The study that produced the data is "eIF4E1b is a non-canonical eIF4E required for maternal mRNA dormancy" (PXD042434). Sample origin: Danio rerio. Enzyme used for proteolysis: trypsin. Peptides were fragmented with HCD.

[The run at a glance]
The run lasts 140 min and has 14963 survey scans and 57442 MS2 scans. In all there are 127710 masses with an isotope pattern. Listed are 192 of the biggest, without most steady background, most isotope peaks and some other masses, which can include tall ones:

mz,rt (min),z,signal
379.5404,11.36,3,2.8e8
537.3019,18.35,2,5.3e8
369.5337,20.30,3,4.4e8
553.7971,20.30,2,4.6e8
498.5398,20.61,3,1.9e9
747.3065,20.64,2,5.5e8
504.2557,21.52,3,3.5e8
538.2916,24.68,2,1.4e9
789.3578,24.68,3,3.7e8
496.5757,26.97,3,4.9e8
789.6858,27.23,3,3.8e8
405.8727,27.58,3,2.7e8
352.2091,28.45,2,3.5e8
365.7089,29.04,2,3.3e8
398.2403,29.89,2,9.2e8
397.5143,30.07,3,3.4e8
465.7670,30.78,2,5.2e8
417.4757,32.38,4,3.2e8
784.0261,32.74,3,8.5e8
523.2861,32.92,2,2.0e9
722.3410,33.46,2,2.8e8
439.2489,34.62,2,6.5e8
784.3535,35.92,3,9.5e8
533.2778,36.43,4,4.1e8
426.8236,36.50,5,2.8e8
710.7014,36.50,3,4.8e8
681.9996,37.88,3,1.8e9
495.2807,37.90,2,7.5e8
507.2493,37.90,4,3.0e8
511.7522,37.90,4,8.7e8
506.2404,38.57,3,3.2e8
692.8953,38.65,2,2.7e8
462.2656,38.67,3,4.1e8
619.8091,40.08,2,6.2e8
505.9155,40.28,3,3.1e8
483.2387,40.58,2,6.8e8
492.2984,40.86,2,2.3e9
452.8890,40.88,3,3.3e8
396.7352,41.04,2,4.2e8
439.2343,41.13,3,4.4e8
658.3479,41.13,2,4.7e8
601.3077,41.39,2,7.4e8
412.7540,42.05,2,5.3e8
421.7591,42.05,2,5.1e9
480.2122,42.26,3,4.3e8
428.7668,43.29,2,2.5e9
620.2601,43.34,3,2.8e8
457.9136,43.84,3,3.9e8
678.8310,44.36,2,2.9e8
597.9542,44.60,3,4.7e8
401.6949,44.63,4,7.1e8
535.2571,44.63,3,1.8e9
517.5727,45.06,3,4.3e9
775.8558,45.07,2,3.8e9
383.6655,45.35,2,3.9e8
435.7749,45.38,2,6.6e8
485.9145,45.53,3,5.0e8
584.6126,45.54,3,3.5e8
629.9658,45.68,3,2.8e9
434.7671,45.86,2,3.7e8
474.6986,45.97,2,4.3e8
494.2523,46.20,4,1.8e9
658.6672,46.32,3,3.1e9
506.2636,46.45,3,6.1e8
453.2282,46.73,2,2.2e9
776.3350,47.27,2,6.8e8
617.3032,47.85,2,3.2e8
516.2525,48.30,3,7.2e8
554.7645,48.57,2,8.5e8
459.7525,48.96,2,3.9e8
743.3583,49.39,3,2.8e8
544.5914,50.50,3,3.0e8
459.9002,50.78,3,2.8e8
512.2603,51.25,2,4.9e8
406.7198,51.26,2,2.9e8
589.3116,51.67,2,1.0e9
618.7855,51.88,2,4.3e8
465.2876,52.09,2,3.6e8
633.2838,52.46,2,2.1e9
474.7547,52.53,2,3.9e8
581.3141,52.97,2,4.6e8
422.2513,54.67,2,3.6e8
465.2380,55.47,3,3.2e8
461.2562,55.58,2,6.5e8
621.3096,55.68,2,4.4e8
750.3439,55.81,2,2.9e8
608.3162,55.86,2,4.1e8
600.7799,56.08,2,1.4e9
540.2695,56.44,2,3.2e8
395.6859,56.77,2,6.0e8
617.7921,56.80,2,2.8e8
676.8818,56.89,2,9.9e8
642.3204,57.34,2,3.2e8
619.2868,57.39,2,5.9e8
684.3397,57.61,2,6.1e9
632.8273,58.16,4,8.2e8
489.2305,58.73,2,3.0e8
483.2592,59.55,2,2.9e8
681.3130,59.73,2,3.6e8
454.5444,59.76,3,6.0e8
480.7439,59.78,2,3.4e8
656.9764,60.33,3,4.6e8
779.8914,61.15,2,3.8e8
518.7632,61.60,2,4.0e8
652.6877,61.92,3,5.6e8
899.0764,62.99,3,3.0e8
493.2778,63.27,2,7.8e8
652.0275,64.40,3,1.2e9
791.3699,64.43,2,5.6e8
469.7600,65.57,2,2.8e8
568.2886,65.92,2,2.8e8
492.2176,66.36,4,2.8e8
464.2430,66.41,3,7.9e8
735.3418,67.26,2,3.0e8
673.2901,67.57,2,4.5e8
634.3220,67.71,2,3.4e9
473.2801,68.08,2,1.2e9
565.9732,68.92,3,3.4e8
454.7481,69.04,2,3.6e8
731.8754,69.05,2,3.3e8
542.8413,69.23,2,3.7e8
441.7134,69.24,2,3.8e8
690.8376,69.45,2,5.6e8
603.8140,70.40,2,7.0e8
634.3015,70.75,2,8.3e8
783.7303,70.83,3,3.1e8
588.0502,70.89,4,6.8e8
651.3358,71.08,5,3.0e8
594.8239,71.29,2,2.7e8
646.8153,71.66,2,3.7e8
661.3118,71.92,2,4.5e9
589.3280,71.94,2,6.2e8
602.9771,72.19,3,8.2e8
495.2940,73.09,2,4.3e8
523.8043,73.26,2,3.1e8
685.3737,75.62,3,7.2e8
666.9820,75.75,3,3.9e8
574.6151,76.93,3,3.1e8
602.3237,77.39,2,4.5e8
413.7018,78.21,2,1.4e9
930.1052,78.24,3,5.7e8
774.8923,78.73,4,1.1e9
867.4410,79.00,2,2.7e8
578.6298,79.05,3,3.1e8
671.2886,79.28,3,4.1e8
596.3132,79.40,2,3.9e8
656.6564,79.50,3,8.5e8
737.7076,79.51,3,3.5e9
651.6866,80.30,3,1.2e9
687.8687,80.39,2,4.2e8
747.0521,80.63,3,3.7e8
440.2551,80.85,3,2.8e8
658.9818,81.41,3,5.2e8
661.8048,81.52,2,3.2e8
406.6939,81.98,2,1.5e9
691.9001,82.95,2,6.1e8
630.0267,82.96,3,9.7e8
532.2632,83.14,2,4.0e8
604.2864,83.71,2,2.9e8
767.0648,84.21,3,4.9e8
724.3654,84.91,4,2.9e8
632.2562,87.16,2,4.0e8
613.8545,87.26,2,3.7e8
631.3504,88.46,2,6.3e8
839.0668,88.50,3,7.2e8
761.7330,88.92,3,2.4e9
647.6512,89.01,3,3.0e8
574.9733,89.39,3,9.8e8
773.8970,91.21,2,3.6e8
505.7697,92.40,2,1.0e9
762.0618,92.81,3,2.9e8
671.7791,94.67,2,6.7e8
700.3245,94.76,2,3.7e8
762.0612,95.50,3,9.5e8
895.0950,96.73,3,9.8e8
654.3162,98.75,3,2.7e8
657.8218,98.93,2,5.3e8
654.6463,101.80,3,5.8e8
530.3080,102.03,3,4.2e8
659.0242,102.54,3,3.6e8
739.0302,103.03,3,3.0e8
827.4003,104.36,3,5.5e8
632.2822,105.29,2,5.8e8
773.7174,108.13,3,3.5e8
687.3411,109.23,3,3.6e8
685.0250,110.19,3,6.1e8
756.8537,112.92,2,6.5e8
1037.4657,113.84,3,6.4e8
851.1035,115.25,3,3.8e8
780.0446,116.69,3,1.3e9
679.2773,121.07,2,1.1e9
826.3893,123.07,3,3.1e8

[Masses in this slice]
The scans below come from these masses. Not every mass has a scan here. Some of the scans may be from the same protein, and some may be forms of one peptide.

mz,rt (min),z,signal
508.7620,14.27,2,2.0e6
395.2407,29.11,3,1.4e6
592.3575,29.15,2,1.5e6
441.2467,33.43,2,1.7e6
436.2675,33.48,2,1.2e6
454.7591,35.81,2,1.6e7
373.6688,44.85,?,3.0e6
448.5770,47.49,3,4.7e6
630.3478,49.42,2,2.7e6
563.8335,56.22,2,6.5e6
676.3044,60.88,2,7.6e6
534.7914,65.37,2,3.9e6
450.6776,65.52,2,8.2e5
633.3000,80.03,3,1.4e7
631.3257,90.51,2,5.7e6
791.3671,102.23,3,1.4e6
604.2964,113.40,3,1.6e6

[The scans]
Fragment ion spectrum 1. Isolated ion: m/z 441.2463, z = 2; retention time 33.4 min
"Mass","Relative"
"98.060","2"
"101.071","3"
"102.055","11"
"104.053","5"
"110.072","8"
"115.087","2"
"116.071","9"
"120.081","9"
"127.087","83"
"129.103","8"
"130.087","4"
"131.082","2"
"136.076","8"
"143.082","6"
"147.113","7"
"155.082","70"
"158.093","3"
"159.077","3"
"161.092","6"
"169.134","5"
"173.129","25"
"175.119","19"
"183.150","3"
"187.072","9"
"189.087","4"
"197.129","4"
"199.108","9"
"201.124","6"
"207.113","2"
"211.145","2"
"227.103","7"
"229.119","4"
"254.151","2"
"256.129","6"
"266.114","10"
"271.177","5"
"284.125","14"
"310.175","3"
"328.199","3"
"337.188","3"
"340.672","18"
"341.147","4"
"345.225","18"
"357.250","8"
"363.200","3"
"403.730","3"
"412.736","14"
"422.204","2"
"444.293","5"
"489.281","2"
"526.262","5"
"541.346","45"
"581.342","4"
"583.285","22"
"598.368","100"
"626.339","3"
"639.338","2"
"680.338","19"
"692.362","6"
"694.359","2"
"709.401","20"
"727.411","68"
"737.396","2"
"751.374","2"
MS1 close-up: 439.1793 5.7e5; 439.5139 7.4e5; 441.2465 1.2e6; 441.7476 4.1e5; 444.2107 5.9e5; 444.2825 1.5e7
Fragment matches: y1 = 175.119, y3 = 345.225, y4 = 444.293, y5 = 541.346, y5 2+ = 271.177, y6 = 598.368, y7 = 727.411, y8 2+ = 412.736, b2 = 155.082, b3 = 284.125, b4 = 341.147, y1-NH3 = 158.093, y3-NH3 = 328.199, y6-NH3 = 581.342, y7-H2O = 709.401, y8-H2O 2+ = 403.730, b3-H2O = 266.114, a2 = 127.087, a3 = 256.129, internal EG-CO = 159.077, internal PV-CO = 169.134, internal EG = 187.072, internal PV = 197.129, internal PE-CO = 199.108, internal PE = 227.103, internal GPV = 254.151, Imm-E = 102.055
Potential peptides:
- GPEGPVGIR (prob. 99%)

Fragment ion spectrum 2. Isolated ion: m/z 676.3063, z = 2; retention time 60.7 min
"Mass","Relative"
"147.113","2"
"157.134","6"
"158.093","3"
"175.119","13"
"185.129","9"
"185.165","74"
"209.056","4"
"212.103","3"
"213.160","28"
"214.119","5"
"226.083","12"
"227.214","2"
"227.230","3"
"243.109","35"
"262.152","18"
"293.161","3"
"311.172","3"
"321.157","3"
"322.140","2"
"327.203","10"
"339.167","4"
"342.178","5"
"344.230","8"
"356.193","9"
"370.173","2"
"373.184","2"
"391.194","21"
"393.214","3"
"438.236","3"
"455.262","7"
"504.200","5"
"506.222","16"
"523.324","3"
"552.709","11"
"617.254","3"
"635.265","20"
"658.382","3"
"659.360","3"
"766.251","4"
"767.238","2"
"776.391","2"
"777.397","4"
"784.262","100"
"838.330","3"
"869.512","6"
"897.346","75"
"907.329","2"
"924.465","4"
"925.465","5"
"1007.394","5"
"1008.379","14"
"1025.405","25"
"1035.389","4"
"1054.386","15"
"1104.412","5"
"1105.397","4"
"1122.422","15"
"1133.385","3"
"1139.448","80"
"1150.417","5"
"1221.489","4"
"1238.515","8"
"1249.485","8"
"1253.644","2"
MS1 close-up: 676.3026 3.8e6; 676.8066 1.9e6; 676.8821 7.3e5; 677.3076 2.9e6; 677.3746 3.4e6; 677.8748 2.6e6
Fragment matches: y1 = 175.119, y2 = 262.152, y3 = 391.194, y4 = 506.222, y5 = 635.265, y6 = 784.262, y7 = 897.346, y8 = 1025.405, y9 = 1139.448, y10 = 1238.515, b2 = 213.160, b3 = 327.203, b4 = 455.262, y1-NH3 = 158.093, y3-H2O = 373.184, y5-H2O = 617.254, y6-H2O = 766.251, y6-NH3 = 767.238, y8-H2O = 1007.394, y8-NH3 = 1008.379, y8-H2O 2+ = 504.200, y9-NH3 = 1122.422, y10-NH3 = 1221.489, b4-NH3 = 438.236, a2 = 185.165, internal VN = 214.119, internal NQ = 243.109, internal VNQ = 342.178, internal NQL = 356.193
Potential peptides:
- LVNQLC[+45.9877]EDESR (prob. 90%)

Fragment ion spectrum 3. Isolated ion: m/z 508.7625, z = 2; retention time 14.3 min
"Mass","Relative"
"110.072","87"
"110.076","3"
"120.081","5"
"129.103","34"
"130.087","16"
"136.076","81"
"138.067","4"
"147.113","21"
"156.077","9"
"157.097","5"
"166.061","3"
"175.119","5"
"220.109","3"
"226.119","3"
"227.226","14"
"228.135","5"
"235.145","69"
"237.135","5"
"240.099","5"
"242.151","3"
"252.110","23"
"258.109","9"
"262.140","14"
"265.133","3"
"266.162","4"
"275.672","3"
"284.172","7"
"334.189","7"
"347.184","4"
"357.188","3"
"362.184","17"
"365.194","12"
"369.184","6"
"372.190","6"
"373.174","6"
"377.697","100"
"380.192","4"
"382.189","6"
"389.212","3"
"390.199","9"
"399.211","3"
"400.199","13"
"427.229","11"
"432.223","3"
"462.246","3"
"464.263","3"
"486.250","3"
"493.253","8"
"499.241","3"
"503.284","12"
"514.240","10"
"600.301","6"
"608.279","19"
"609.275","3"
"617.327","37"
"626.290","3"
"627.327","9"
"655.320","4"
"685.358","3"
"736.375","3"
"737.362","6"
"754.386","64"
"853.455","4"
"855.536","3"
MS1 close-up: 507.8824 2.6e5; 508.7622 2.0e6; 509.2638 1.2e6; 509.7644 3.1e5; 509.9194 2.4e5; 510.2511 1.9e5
Fragment matches: y1 = 147.113, y2 = 262.140, y3 = 390.199, y4 = 503.284, y5 = 617.327, y6 = 754.386, y6 2+ = 377.697, y7 = 853.455, y7 2+ = 427.229, b3 = 400.199, b4 = 514.240, b5 = 627.327, y1-H2O = 129.103, y1-NH3 = 130.087, y3-H2O = 372.190, y3-NH3 = 373.174, y5-NH3 = 600.301, y6-H2O = 736.375, b3-H2O = 382.189, a2 = 235.145, a4 = 486.250, internal NI = 228.135, internal VH = 237.135, internal IQ = 242.151, internal HN = 252.110, internal HNI = 365.194, internal VHNI = 464.263, internal HNIQ = 493.253, Imm-H = 110.072, Imm-Y = 136.076
Potential peptides:
- YVHNIQDK (prob. 99%)

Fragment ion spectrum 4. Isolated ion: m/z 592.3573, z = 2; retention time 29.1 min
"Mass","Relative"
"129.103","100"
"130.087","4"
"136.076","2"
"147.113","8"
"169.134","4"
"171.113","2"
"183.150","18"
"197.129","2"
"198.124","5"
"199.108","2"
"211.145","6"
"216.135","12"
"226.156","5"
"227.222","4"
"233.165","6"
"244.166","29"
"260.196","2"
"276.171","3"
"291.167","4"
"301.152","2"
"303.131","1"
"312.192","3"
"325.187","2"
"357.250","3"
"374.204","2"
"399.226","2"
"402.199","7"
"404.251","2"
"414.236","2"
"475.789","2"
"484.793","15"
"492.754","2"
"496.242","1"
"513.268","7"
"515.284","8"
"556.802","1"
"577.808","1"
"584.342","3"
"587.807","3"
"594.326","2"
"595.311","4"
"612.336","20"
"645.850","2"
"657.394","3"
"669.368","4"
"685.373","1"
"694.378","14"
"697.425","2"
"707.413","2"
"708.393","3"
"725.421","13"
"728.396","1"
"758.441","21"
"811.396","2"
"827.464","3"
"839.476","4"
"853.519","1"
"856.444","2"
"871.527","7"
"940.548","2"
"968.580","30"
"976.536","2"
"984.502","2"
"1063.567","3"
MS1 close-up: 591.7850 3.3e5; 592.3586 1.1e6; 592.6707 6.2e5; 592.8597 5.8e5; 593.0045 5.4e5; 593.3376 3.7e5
Fragment matches: y1 = 147.113, y2 = 244.166, y3 = 357.250, y6 = 657.394, y7 = 758.441, y8 = 871.527, y9 = 968.580, y9 2+ = 484.793, b2 = 216.135, b7 = 728.396, b8 = 827.464, b8 2+ = 414.236, b9 = 940.548, y1-H2O = 129.103, y1-NH3 = 130.087, y2-H2O = 226.156, y8-H2O = 853.519, y9-H2O 2+ = 475.789, b2-H2O = 198.124, b2-NH3 = 199.108, internal SNV = 301.152, internal TSN = 303.131, internal PIT = 312.192, internal PITS = 399.226, internal TSNV = 402.199, internal PITSN = 513.268, internal PITSNV = 612.336
Potential peptides:
- SKPITSNVIPK (prob. 99%)

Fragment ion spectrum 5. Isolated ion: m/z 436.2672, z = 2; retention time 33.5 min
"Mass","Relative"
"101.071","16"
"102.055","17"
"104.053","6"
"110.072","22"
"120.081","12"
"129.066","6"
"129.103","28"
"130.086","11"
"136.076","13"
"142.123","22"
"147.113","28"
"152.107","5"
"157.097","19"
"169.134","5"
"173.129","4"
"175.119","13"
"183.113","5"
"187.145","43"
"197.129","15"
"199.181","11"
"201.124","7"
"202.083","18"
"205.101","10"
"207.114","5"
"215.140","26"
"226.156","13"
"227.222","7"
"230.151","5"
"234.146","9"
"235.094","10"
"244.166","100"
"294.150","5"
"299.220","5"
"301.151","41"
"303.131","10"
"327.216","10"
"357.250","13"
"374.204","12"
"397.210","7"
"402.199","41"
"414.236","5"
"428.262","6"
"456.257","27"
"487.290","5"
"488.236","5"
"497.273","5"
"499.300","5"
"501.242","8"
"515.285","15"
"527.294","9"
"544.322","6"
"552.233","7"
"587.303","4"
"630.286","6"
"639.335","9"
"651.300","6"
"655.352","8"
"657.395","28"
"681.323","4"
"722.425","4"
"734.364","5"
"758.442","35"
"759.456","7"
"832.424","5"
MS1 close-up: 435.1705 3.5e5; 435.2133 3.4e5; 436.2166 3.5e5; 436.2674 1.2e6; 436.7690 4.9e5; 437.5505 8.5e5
Relative to scan 4, this peptide measures about 312.18 Da lighter. Shared peaks include that scan's y1, y2, y3, y6 and y7. Shifted by that mass: that scan's b8 to 515.285 (b5 here).
Fragment matches: y1 = 147.113, y2 = 244.166, y3 = 357.250, y6 = 657.395, y7 = 758.442, b2 = 215.140, b5 = 515.285, y1-H2O = 129.103, y1-NH3 = 130.086, y2-H2O = 226.156, b2-H2O = 197.129, b5-H2O = 497.273, a2 = 187.145, a5 = 487.290, internal SNV = 301.151, internal TSN = 303.131, internal TSNV = 402.199, internal SNVI = 414.236
Potential peptides:
- ITSNVIPK (prob. 95%)

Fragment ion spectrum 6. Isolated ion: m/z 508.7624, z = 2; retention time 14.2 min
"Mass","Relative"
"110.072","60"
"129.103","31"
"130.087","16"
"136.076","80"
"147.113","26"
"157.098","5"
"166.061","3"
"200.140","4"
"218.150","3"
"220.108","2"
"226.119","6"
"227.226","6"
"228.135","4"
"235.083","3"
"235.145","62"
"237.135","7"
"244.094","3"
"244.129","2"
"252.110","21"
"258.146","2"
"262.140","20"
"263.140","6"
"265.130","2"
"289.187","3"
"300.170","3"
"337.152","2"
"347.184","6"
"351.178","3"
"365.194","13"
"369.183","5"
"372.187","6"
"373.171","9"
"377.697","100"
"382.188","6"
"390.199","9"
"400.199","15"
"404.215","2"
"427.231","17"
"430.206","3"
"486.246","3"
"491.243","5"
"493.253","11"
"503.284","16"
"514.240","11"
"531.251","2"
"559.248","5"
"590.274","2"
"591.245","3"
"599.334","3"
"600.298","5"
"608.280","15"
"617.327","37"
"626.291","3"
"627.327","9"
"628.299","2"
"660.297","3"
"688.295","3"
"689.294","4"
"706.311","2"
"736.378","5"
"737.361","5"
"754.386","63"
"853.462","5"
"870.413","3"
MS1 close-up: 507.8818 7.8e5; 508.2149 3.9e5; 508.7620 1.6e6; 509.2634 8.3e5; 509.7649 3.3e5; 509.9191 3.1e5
Same precursor as scan 3 and at about the same time. Recurring here: scan 3's y2, y3, y4, y5, y6, y6 2+, y7 and y7 2+.
Fragment matches: y1 = 147.113, y2 = 262.140, y3 = 390.199, y4 = 503.284, y5 = 617.327, y6 = 754.386, y6 2+ = 377.697, y7 = 853.462, y7 2+ = 427.231, b2 = 263.140, b3 = 400.199, b4 = 514.240, b5 = 627.327, b7 = 870.413, y1-H2O = 129.103, y1-NH3 = 130.087, y2-H2O = 244.129, y3-H2O = 372.187, y3-NH3 = 373.171, y5-NH3 = 600.298, y6-H2O = 736.378, y6-NH3 2+ = 369.183, b3-H2O = 382.188, a2 = 235.145, a4 = 486.246, a5 = 599.334, internal NI-CO = 200.140, internal NI = 228.135, internal VH = 237.135, internal QD = 244.094, internal HN = 252.110, internal VHN = 351.178, internal HNI = 365.194, internal HNIQ = 493.253, Imm-H = 110.072, Imm-Y = 136.076
Potential peptides:
- YVHNIQDK (prob. 99%)

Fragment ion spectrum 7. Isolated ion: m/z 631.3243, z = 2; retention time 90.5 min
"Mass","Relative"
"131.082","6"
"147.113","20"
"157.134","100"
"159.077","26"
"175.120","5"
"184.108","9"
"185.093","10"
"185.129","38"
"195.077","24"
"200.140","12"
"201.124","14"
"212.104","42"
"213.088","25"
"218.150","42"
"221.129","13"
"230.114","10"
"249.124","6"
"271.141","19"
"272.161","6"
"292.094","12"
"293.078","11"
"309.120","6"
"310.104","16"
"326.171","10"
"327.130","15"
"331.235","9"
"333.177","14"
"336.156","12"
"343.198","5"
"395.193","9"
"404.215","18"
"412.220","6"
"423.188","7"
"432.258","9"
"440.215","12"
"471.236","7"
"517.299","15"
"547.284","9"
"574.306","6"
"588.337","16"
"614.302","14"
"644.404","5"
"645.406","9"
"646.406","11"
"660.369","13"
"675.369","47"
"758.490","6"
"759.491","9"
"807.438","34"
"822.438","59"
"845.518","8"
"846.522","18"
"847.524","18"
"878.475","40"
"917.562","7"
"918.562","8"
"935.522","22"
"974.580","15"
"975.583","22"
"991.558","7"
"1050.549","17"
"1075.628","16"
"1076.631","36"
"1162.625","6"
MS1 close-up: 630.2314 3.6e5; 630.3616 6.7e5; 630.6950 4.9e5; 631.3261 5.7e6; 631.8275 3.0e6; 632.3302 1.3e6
Fragment matches: y1 = 147.113, y2 = 218.150, y3 = 333.177, y4 = 404.215, y5 = 517.299, y6 = 588.337, y7 = 675.369, y8 = 822.438, y9 = 935.522, y10 = 1050.549, y11 2+ = 574.306, b2 = 212.104, b3 = 327.130, b4 = 440.215, y2-H2O = 200.140, y2-NH3 = 201.124, b2-NH3 = 195.077, b3-H2O = 309.120, b3-NH3 = 310.104, b4-NH3 = 423.188, a2 = 184.108, a4 = 412.220, internal SAL = 272.161, internal PDI = 326.171, internal SALA = 343.198
Potential peptides:
- NPDIFSALADAK (prob. 99%)

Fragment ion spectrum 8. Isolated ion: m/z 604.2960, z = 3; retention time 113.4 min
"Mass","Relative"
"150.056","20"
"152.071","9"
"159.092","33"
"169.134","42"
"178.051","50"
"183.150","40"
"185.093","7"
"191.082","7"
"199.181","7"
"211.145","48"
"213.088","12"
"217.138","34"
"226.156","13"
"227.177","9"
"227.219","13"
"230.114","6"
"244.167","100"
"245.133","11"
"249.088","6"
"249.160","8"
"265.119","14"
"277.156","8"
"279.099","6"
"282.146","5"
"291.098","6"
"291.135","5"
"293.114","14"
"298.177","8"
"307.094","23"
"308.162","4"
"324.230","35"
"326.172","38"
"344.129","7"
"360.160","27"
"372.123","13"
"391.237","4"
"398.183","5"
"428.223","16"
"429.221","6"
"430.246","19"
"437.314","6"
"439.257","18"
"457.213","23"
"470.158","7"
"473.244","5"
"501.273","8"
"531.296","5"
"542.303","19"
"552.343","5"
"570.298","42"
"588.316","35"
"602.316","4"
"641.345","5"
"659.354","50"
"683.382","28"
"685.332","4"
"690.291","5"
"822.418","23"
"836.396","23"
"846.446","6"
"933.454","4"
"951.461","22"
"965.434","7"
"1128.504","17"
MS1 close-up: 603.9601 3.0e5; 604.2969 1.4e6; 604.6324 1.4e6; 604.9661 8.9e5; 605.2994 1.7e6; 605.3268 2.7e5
Fragment matches: nothing assigned
Potential peptides: none found

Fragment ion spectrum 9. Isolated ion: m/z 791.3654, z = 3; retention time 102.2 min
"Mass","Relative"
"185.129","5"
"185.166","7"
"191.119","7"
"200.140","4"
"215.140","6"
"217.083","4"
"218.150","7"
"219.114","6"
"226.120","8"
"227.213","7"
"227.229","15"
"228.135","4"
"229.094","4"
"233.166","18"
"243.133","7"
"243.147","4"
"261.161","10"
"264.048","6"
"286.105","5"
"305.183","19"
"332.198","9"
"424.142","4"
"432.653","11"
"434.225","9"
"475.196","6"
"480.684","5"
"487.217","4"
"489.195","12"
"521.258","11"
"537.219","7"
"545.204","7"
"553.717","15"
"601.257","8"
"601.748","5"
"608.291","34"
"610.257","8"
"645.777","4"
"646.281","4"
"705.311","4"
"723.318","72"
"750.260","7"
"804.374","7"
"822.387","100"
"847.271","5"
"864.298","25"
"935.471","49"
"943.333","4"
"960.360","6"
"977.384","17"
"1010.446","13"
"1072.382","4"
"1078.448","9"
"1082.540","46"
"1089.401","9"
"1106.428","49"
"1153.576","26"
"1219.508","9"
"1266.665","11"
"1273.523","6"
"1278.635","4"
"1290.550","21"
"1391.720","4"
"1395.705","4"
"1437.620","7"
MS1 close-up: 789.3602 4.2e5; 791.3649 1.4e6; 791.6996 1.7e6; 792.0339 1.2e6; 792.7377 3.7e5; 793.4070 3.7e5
Fragment matches: y2 = 218.150, y3 = 305.183, y4 = 434.225, y5 = 521.258, y6 = 608.291, y7 = 723.318, y8 = 822.387, y9 = 935.471, y10 = 1082.540, y11 = 1153.576, y12 = 1266.665, y13 = 1395.705, b2 = 243.147, b4 = 487.217, b5 = 601.257, b6 = 750.260, b7 = 864.298, b7 2+ = 432.653, b8 = 977.384, b8 2+ = 489.195, b9 = 1106.428, b9 2+ = 553.717, b10 = 1219.508, b10 2+ = 610.257, b11 = 1290.550, b11 2+ = 645.777, b12 = 1437.620, y2-H2O = 200.140, y7-H2O = 705.311, y8-H2O = 804.374, b2-NH3 = 226.120, b7-NH3 = 847.271, b7-NH3 2+ = 424.142, b8-NH3 = 960.360, b8-NH3 2+ = 480.684, b9-NH3 = 1089.401, b9-NH3 2+ = 545.204, b10-NH3 2+ = 601.748, b11-NH3 = 1273.523, internal LA = 185.129, internal AF-CO = 191.119, internal LE-CO = 215.140, internal SE = 217.083, internal AF = 219.114, internal NL = 228.135, internal FL-CO = 233.166, internal LE = 243.133, internal FL = 261.161, internal NC[+45.9877] = 264.048, internal LAF = 332.198, b11 2+ isotope = 646.281
Potential peptides:
- NKDENC[+45.9877]NLELAFLVDSSESAK (prob. 90%)

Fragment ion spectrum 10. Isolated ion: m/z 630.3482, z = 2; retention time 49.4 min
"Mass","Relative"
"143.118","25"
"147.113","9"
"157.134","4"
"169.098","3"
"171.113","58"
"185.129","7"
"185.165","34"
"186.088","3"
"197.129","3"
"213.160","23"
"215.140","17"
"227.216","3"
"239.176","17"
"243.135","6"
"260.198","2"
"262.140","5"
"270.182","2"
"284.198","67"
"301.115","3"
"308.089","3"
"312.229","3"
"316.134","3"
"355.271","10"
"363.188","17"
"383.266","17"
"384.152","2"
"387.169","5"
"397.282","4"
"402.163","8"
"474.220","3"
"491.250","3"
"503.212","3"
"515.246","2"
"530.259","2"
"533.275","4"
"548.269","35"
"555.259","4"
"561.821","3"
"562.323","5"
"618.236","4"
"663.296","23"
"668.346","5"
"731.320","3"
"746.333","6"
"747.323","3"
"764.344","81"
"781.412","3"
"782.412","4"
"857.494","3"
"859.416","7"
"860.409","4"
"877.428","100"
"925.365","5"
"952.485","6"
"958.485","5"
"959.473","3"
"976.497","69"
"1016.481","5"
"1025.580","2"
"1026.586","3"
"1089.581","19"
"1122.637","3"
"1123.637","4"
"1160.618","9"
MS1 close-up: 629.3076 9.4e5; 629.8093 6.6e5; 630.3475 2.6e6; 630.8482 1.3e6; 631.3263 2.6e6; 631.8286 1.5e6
Fragment matches: y1 = 147.113, y2 = 262.140, y3 = 363.188, y4 = 491.250, y5 = 548.269, y6 = 663.296, y7 = 764.344, y8 = 877.428, y9 = 976.497, y10 = 1089.581, y11 = 1160.618, b2 = 171.113, b3 = 284.198, b4 = 383.266, y4-NH3 = 474.220, y5-H2O = 530.259, y7-H2O = 746.333, y7-NH3 = 747.323, y8-H2O = 859.416, y8-NH3 = 860.409, y9-H2O = 958.485, y9-NH3 = 959.473, a2 = 143.118, a4 = 355.271, internal AI-CO = 157.134, internal AI = 185.129, internal IV-CO = 185.165, internal GQ = 186.088, internal IT-H2O = 197.129, internal IV = 213.160, internal IT = 215.140, internal DGQ = 301.115, internal AIVI = 397.282, internal TDGQ = 402.163
Potential peptides:
- VAIVITDGQTDK (prob. 99%)

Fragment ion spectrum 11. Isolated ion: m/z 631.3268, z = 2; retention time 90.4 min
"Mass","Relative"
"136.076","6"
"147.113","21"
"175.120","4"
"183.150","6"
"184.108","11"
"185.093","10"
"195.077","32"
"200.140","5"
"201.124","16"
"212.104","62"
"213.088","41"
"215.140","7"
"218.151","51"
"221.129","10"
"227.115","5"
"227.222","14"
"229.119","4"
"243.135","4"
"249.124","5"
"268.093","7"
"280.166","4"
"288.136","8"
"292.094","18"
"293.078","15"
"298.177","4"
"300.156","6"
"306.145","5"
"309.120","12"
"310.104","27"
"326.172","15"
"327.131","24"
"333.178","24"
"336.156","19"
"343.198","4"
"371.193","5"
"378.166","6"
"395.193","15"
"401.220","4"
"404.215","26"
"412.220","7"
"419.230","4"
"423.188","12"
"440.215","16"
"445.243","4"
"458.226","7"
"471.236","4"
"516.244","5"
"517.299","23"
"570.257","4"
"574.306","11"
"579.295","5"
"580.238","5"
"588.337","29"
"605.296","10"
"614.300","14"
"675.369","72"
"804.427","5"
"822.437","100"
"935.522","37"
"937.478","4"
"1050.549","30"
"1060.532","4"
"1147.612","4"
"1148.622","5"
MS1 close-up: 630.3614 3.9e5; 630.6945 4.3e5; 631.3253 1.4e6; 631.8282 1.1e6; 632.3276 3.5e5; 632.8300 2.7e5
Same precursor as scan 7 and at about the same time. The peaks in common include that scan's y4, y5, y6, y7, y8, y9, y10 and y11 2+.
Fragment matches: y1 = 147.113, y2 = 218.151, y3 = 333.178, y4 = 404.215, y5 = 517.299, y6 = 588.337, y7 = 675.369, y8 = 822.437, y9 = 935.522, y10 = 1050.549, y11 = 1147.612, y11 2+ = 574.306, b2 = 212.104, b3 = 327.131, b4 = 440.215, y2-H2O = 200.140, y2-NH3 = 201.124, y8-H2O = 804.427, b2-NH3 = 195.077, b3-H2O = 309.120, b3-NH3 = 310.104, b4-NH3 = 423.188, b5-NH3 = 570.257, a2 = 184.108, a4 = 412.220, internal PD-CO = 185.093, internal PD = 213.088, internal DI = 229.119, internal FSA-H2O = 288.136, internal LAD = 300.156, internal FSA = 306.145, internal PDI = 326.172, internal SALA = 343.198, internal ALAD = 371.193, internal IFSA = 419.230, y11 isotope = 1148.622
Potential peptides:
- NPDIFSALADAK (prob. 99%)

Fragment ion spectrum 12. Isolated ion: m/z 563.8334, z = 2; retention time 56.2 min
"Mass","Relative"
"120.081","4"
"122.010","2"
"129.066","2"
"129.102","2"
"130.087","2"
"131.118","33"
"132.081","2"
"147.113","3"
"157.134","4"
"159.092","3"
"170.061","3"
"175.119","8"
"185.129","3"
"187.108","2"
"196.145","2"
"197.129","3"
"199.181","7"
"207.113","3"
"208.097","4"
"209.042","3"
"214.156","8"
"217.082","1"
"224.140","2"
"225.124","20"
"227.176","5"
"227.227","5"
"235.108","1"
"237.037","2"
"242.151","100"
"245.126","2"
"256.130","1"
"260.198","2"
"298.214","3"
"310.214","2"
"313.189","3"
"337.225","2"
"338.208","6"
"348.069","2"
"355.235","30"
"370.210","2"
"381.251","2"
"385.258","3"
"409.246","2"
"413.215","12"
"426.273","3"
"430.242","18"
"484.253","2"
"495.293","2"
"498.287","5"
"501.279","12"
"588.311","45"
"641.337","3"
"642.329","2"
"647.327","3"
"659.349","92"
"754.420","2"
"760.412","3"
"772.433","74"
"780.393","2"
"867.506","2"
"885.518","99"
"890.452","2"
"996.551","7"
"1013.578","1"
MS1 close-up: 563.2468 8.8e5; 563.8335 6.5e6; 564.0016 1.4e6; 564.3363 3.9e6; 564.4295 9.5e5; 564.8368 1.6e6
Fragment matches: y1 = 175.119, y4 = 430.242, y5 = 501.279, y6 = 588.311, y7 = 659.349, y8 = 772.433, y9 = 885.518, y10 = 1013.578, b2 = 242.151, b3 = 355.235, y2-NH3 = 245.126, y4-NH3 = 413.215, y5-NH3 = 484.253, y7-H2O = 641.337, y7-NH3 = 642.329, y8-H2O = 754.420, y9-H2O = 867.506, y10-NH3 = 996.551, y10-H2O 2+ = 498.287, b2-H2O = 224.140, b2-NH3 = 225.124, b3-H2O = 337.225, b3-NH3 = 338.208, a2 = 214.156, internal LA-CO = 157.134, internal LA = 185.129, internal LL-CO = 199.181, internal LL = 227.176, internal SAP = 256.130, internal LLA = 298.214, internal QLLA = 426.273
Potential peptides:
- LQLLASAPASR (prob. 99%)

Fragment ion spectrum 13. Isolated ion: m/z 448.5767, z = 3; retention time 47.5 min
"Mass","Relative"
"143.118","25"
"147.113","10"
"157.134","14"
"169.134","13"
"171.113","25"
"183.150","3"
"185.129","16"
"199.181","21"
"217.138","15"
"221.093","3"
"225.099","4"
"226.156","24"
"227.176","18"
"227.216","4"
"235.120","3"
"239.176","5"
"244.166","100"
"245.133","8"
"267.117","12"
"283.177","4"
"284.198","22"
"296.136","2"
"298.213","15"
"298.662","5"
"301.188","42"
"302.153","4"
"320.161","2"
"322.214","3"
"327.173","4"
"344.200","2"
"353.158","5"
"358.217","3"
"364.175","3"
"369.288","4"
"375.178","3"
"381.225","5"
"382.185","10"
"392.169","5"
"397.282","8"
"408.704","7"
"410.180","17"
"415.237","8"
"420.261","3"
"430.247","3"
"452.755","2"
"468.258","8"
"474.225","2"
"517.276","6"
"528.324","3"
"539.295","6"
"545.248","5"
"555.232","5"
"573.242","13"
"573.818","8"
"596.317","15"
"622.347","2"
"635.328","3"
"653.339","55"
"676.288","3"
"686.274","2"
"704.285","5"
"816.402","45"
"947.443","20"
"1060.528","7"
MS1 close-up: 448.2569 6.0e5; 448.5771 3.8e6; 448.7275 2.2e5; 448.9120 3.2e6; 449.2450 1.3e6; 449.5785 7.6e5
Fragment matches: y1 = 147.113, y2 = 244.166, y3 = 381.225, y4 = 468.258, y5 = 539.295, y6 = 596.317, y6 2+ = 298.662, y7 = 653.339, y7 2+ = 327.173, y8 = 816.402, y8 2+ = 408.704, y9 = 947.443, y9 2+ = 474.225, y10 = 1060.528, b2 = 171.113, b3 = 284.198, b4 = 397.282, b5 = 528.324, y2-H2O = 226.156, y7-H2O = 635.328, a2 = 143.118, a4 = 369.288, internal AI-CO = 157.134, internal AI = 185.129, internal IL-CO = 199.181, internal LM-CO = 217.138, internal YG = 221.093, internal SH = 225.099, internal IL = 227.176, internal HP = 235.120, internal LM = 245.133, internal ASH = 296.136, internal AIL = 298.213, internal GASH = 353.158, internal ILM = 358.217
Potential peptides:
- VAILMYGGASHPK (prob. 99%)

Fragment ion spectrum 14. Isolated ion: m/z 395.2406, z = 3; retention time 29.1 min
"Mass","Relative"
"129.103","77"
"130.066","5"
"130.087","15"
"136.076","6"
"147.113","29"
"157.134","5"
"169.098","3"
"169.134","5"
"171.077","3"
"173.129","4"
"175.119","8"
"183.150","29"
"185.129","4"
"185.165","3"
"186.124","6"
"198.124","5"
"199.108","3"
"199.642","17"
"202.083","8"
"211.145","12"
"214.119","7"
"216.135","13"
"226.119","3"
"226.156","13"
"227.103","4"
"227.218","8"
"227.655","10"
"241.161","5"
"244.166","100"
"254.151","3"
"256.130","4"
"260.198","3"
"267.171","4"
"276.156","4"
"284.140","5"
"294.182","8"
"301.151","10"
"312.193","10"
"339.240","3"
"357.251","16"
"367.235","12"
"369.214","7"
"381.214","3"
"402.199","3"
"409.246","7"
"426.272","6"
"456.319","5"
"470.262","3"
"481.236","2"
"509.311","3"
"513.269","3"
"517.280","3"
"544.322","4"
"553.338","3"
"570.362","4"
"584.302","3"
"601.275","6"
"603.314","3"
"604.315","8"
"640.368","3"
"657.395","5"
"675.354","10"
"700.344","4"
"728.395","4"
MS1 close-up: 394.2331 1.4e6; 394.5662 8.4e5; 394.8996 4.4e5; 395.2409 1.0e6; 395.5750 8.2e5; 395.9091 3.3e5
Same neutral mass as scan 4, at another charge and at about the same time. Recurring here: that scan's b2, b7, y1, y2, y3 and y6.
Fragment matches: y1 = 147.113, y2 = 244.166, y3 = 357.251, y4 = 456.319, y5 = 570.362, y6 = 657.395, b2 = 216.135, b4 = 426.272, b7 = 728.395, y1-H2O = 129.103, y1-NH3 = 130.087, y2-H2O = 226.156, y3-H2O = 339.240, y5-NH3 = 553.338, y6-NH3 = 640.368, b2-H2O = 198.124, b2-NH3 = 199.108, b4-NH3 = 409.246, b5-H2O = 509.311, internal PIT-H2O = 294.182, internal SNV = 301.151, internal PIT = 312.193, internal TSNV = 402.199, internal PITSN = 513.269
Potential peptides:
- SKPITSNVIPK (prob. 99%)

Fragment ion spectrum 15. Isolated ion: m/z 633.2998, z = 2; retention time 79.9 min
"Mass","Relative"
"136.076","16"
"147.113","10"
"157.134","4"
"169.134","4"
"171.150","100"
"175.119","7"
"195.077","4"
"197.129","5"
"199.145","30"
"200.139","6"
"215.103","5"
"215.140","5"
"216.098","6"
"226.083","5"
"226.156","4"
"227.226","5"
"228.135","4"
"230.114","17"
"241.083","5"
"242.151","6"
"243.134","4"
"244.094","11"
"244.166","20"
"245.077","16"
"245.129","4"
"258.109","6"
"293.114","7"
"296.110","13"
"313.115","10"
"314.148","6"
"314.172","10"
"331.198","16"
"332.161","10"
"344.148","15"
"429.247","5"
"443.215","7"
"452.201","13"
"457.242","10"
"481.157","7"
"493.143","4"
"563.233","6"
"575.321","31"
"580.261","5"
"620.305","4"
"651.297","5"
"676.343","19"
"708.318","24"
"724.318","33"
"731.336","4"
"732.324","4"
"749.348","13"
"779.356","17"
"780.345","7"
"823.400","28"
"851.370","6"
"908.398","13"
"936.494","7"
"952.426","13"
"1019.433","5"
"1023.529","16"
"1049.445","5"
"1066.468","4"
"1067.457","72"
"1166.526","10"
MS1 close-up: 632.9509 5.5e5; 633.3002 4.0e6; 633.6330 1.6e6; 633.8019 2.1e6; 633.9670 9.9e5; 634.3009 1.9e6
Fragment matches: y1 = 147.113, y2 = 244.166, y3 = 331.198, y5 = 575.321, y6 = 724.318, y8 = 952.426, y9 = 1067.457, y10 = 1166.526, b2 = 199.145, b3 = 314.172, b4 = 443.215, y2-H2O = 226.156, y9-H2O = 1049.445, a2 = 171.150, internal VD = 215.103, internal DE = 245.077, internal PF = 245.129, internal PFS-H2O = 314.148, internal PFS = 332.161, internal VDE = 344.148, internal C[+45.9877]PFS = 481.157, internal DEVC[+45.9877] = 493.143
Potential peptides:
- VVDEVC[+45.9877]PFSPK (prob. 90%)

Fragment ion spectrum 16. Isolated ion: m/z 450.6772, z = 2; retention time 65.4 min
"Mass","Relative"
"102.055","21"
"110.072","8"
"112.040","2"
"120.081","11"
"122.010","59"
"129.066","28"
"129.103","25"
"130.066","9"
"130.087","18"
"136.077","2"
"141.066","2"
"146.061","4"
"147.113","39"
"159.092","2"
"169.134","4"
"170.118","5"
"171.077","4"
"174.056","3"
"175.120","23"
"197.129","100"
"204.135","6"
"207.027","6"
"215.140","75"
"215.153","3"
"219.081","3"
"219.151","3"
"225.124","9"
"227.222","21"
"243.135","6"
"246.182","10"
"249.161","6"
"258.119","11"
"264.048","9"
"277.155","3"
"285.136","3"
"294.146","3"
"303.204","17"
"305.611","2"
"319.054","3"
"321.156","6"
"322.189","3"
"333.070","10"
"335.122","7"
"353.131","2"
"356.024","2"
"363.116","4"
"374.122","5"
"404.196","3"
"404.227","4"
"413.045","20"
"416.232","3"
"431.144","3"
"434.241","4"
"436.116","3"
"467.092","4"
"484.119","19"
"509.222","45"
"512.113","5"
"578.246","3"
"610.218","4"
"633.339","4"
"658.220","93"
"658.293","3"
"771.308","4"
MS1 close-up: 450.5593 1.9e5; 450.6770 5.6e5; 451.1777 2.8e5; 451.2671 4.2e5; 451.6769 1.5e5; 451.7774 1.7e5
Fragment matches: y1 = 147.113, y2 = 246.182, y3 = 303.204, y5 = 509.222, y6 = 658.220, y7 = 771.308, b2 = 243.135, y1-H2O = 129.103, y1-NH3 = 130.087, b2-H2O = 225.124, b3-H2O = 374.122, b4-H2O = 431.144, a1 = 102.055, a2 = 215.140, internal C[+45.9877]G = 207.027, internal GC[+45.9877]G = 264.048, internal C[+45.9877]GC[+45.9877] = 356.024, internal GC[+45.9877]GV = 363.116, internal C[+45.9877]GC[+45.9877]G = 413.045
Potential peptides:
- EIC[+45.9877]GC[+45.9877]GVK (prob. 90%)

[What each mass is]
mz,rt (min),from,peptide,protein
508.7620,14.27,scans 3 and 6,YVHNIQDK,col28a2b
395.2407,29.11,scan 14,SKPITSNVIPK,col28a2b
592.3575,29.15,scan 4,SKPITSNVIPK,col28a2b
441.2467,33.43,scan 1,GPEGPVGIR,col28a2b
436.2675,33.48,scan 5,ITSNVIPK,col28a2b
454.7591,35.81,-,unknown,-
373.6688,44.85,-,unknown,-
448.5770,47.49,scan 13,VAILMYGGASHPK,col28a2b
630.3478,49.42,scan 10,VAIVITDGQTDK,col28a2b
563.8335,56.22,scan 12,LQLLASAPASR,col28a2b
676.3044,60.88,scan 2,LVNQLC[+45.9877]EDESR,col28a2b
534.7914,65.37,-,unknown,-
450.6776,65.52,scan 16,EIC[+45.9877]GC[+45.9877]GVK,col28a2b
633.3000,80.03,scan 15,VVDEVC[+45.9877]PFSPK,col28a2b
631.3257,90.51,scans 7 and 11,NPDIFSALADAK,col28a2b
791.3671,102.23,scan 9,NKDENC[+45.9877]NLELAFLVDSSESAK,col28a2b
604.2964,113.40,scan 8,unknown,-

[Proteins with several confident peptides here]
- Scans 1, 2, 3, 4, 5, 6, 7, 9, 10, 11, 12, 13, 14, 15 and 16: 12 peptides of Uncharacterized protein col28a2b (col28a2b, A0AC58JT59). These scans cover residues 47-78, 172-196, 216-234, 247-257, 329-337, 803-810, 918-929 and 997-1007 of its 1195 residues.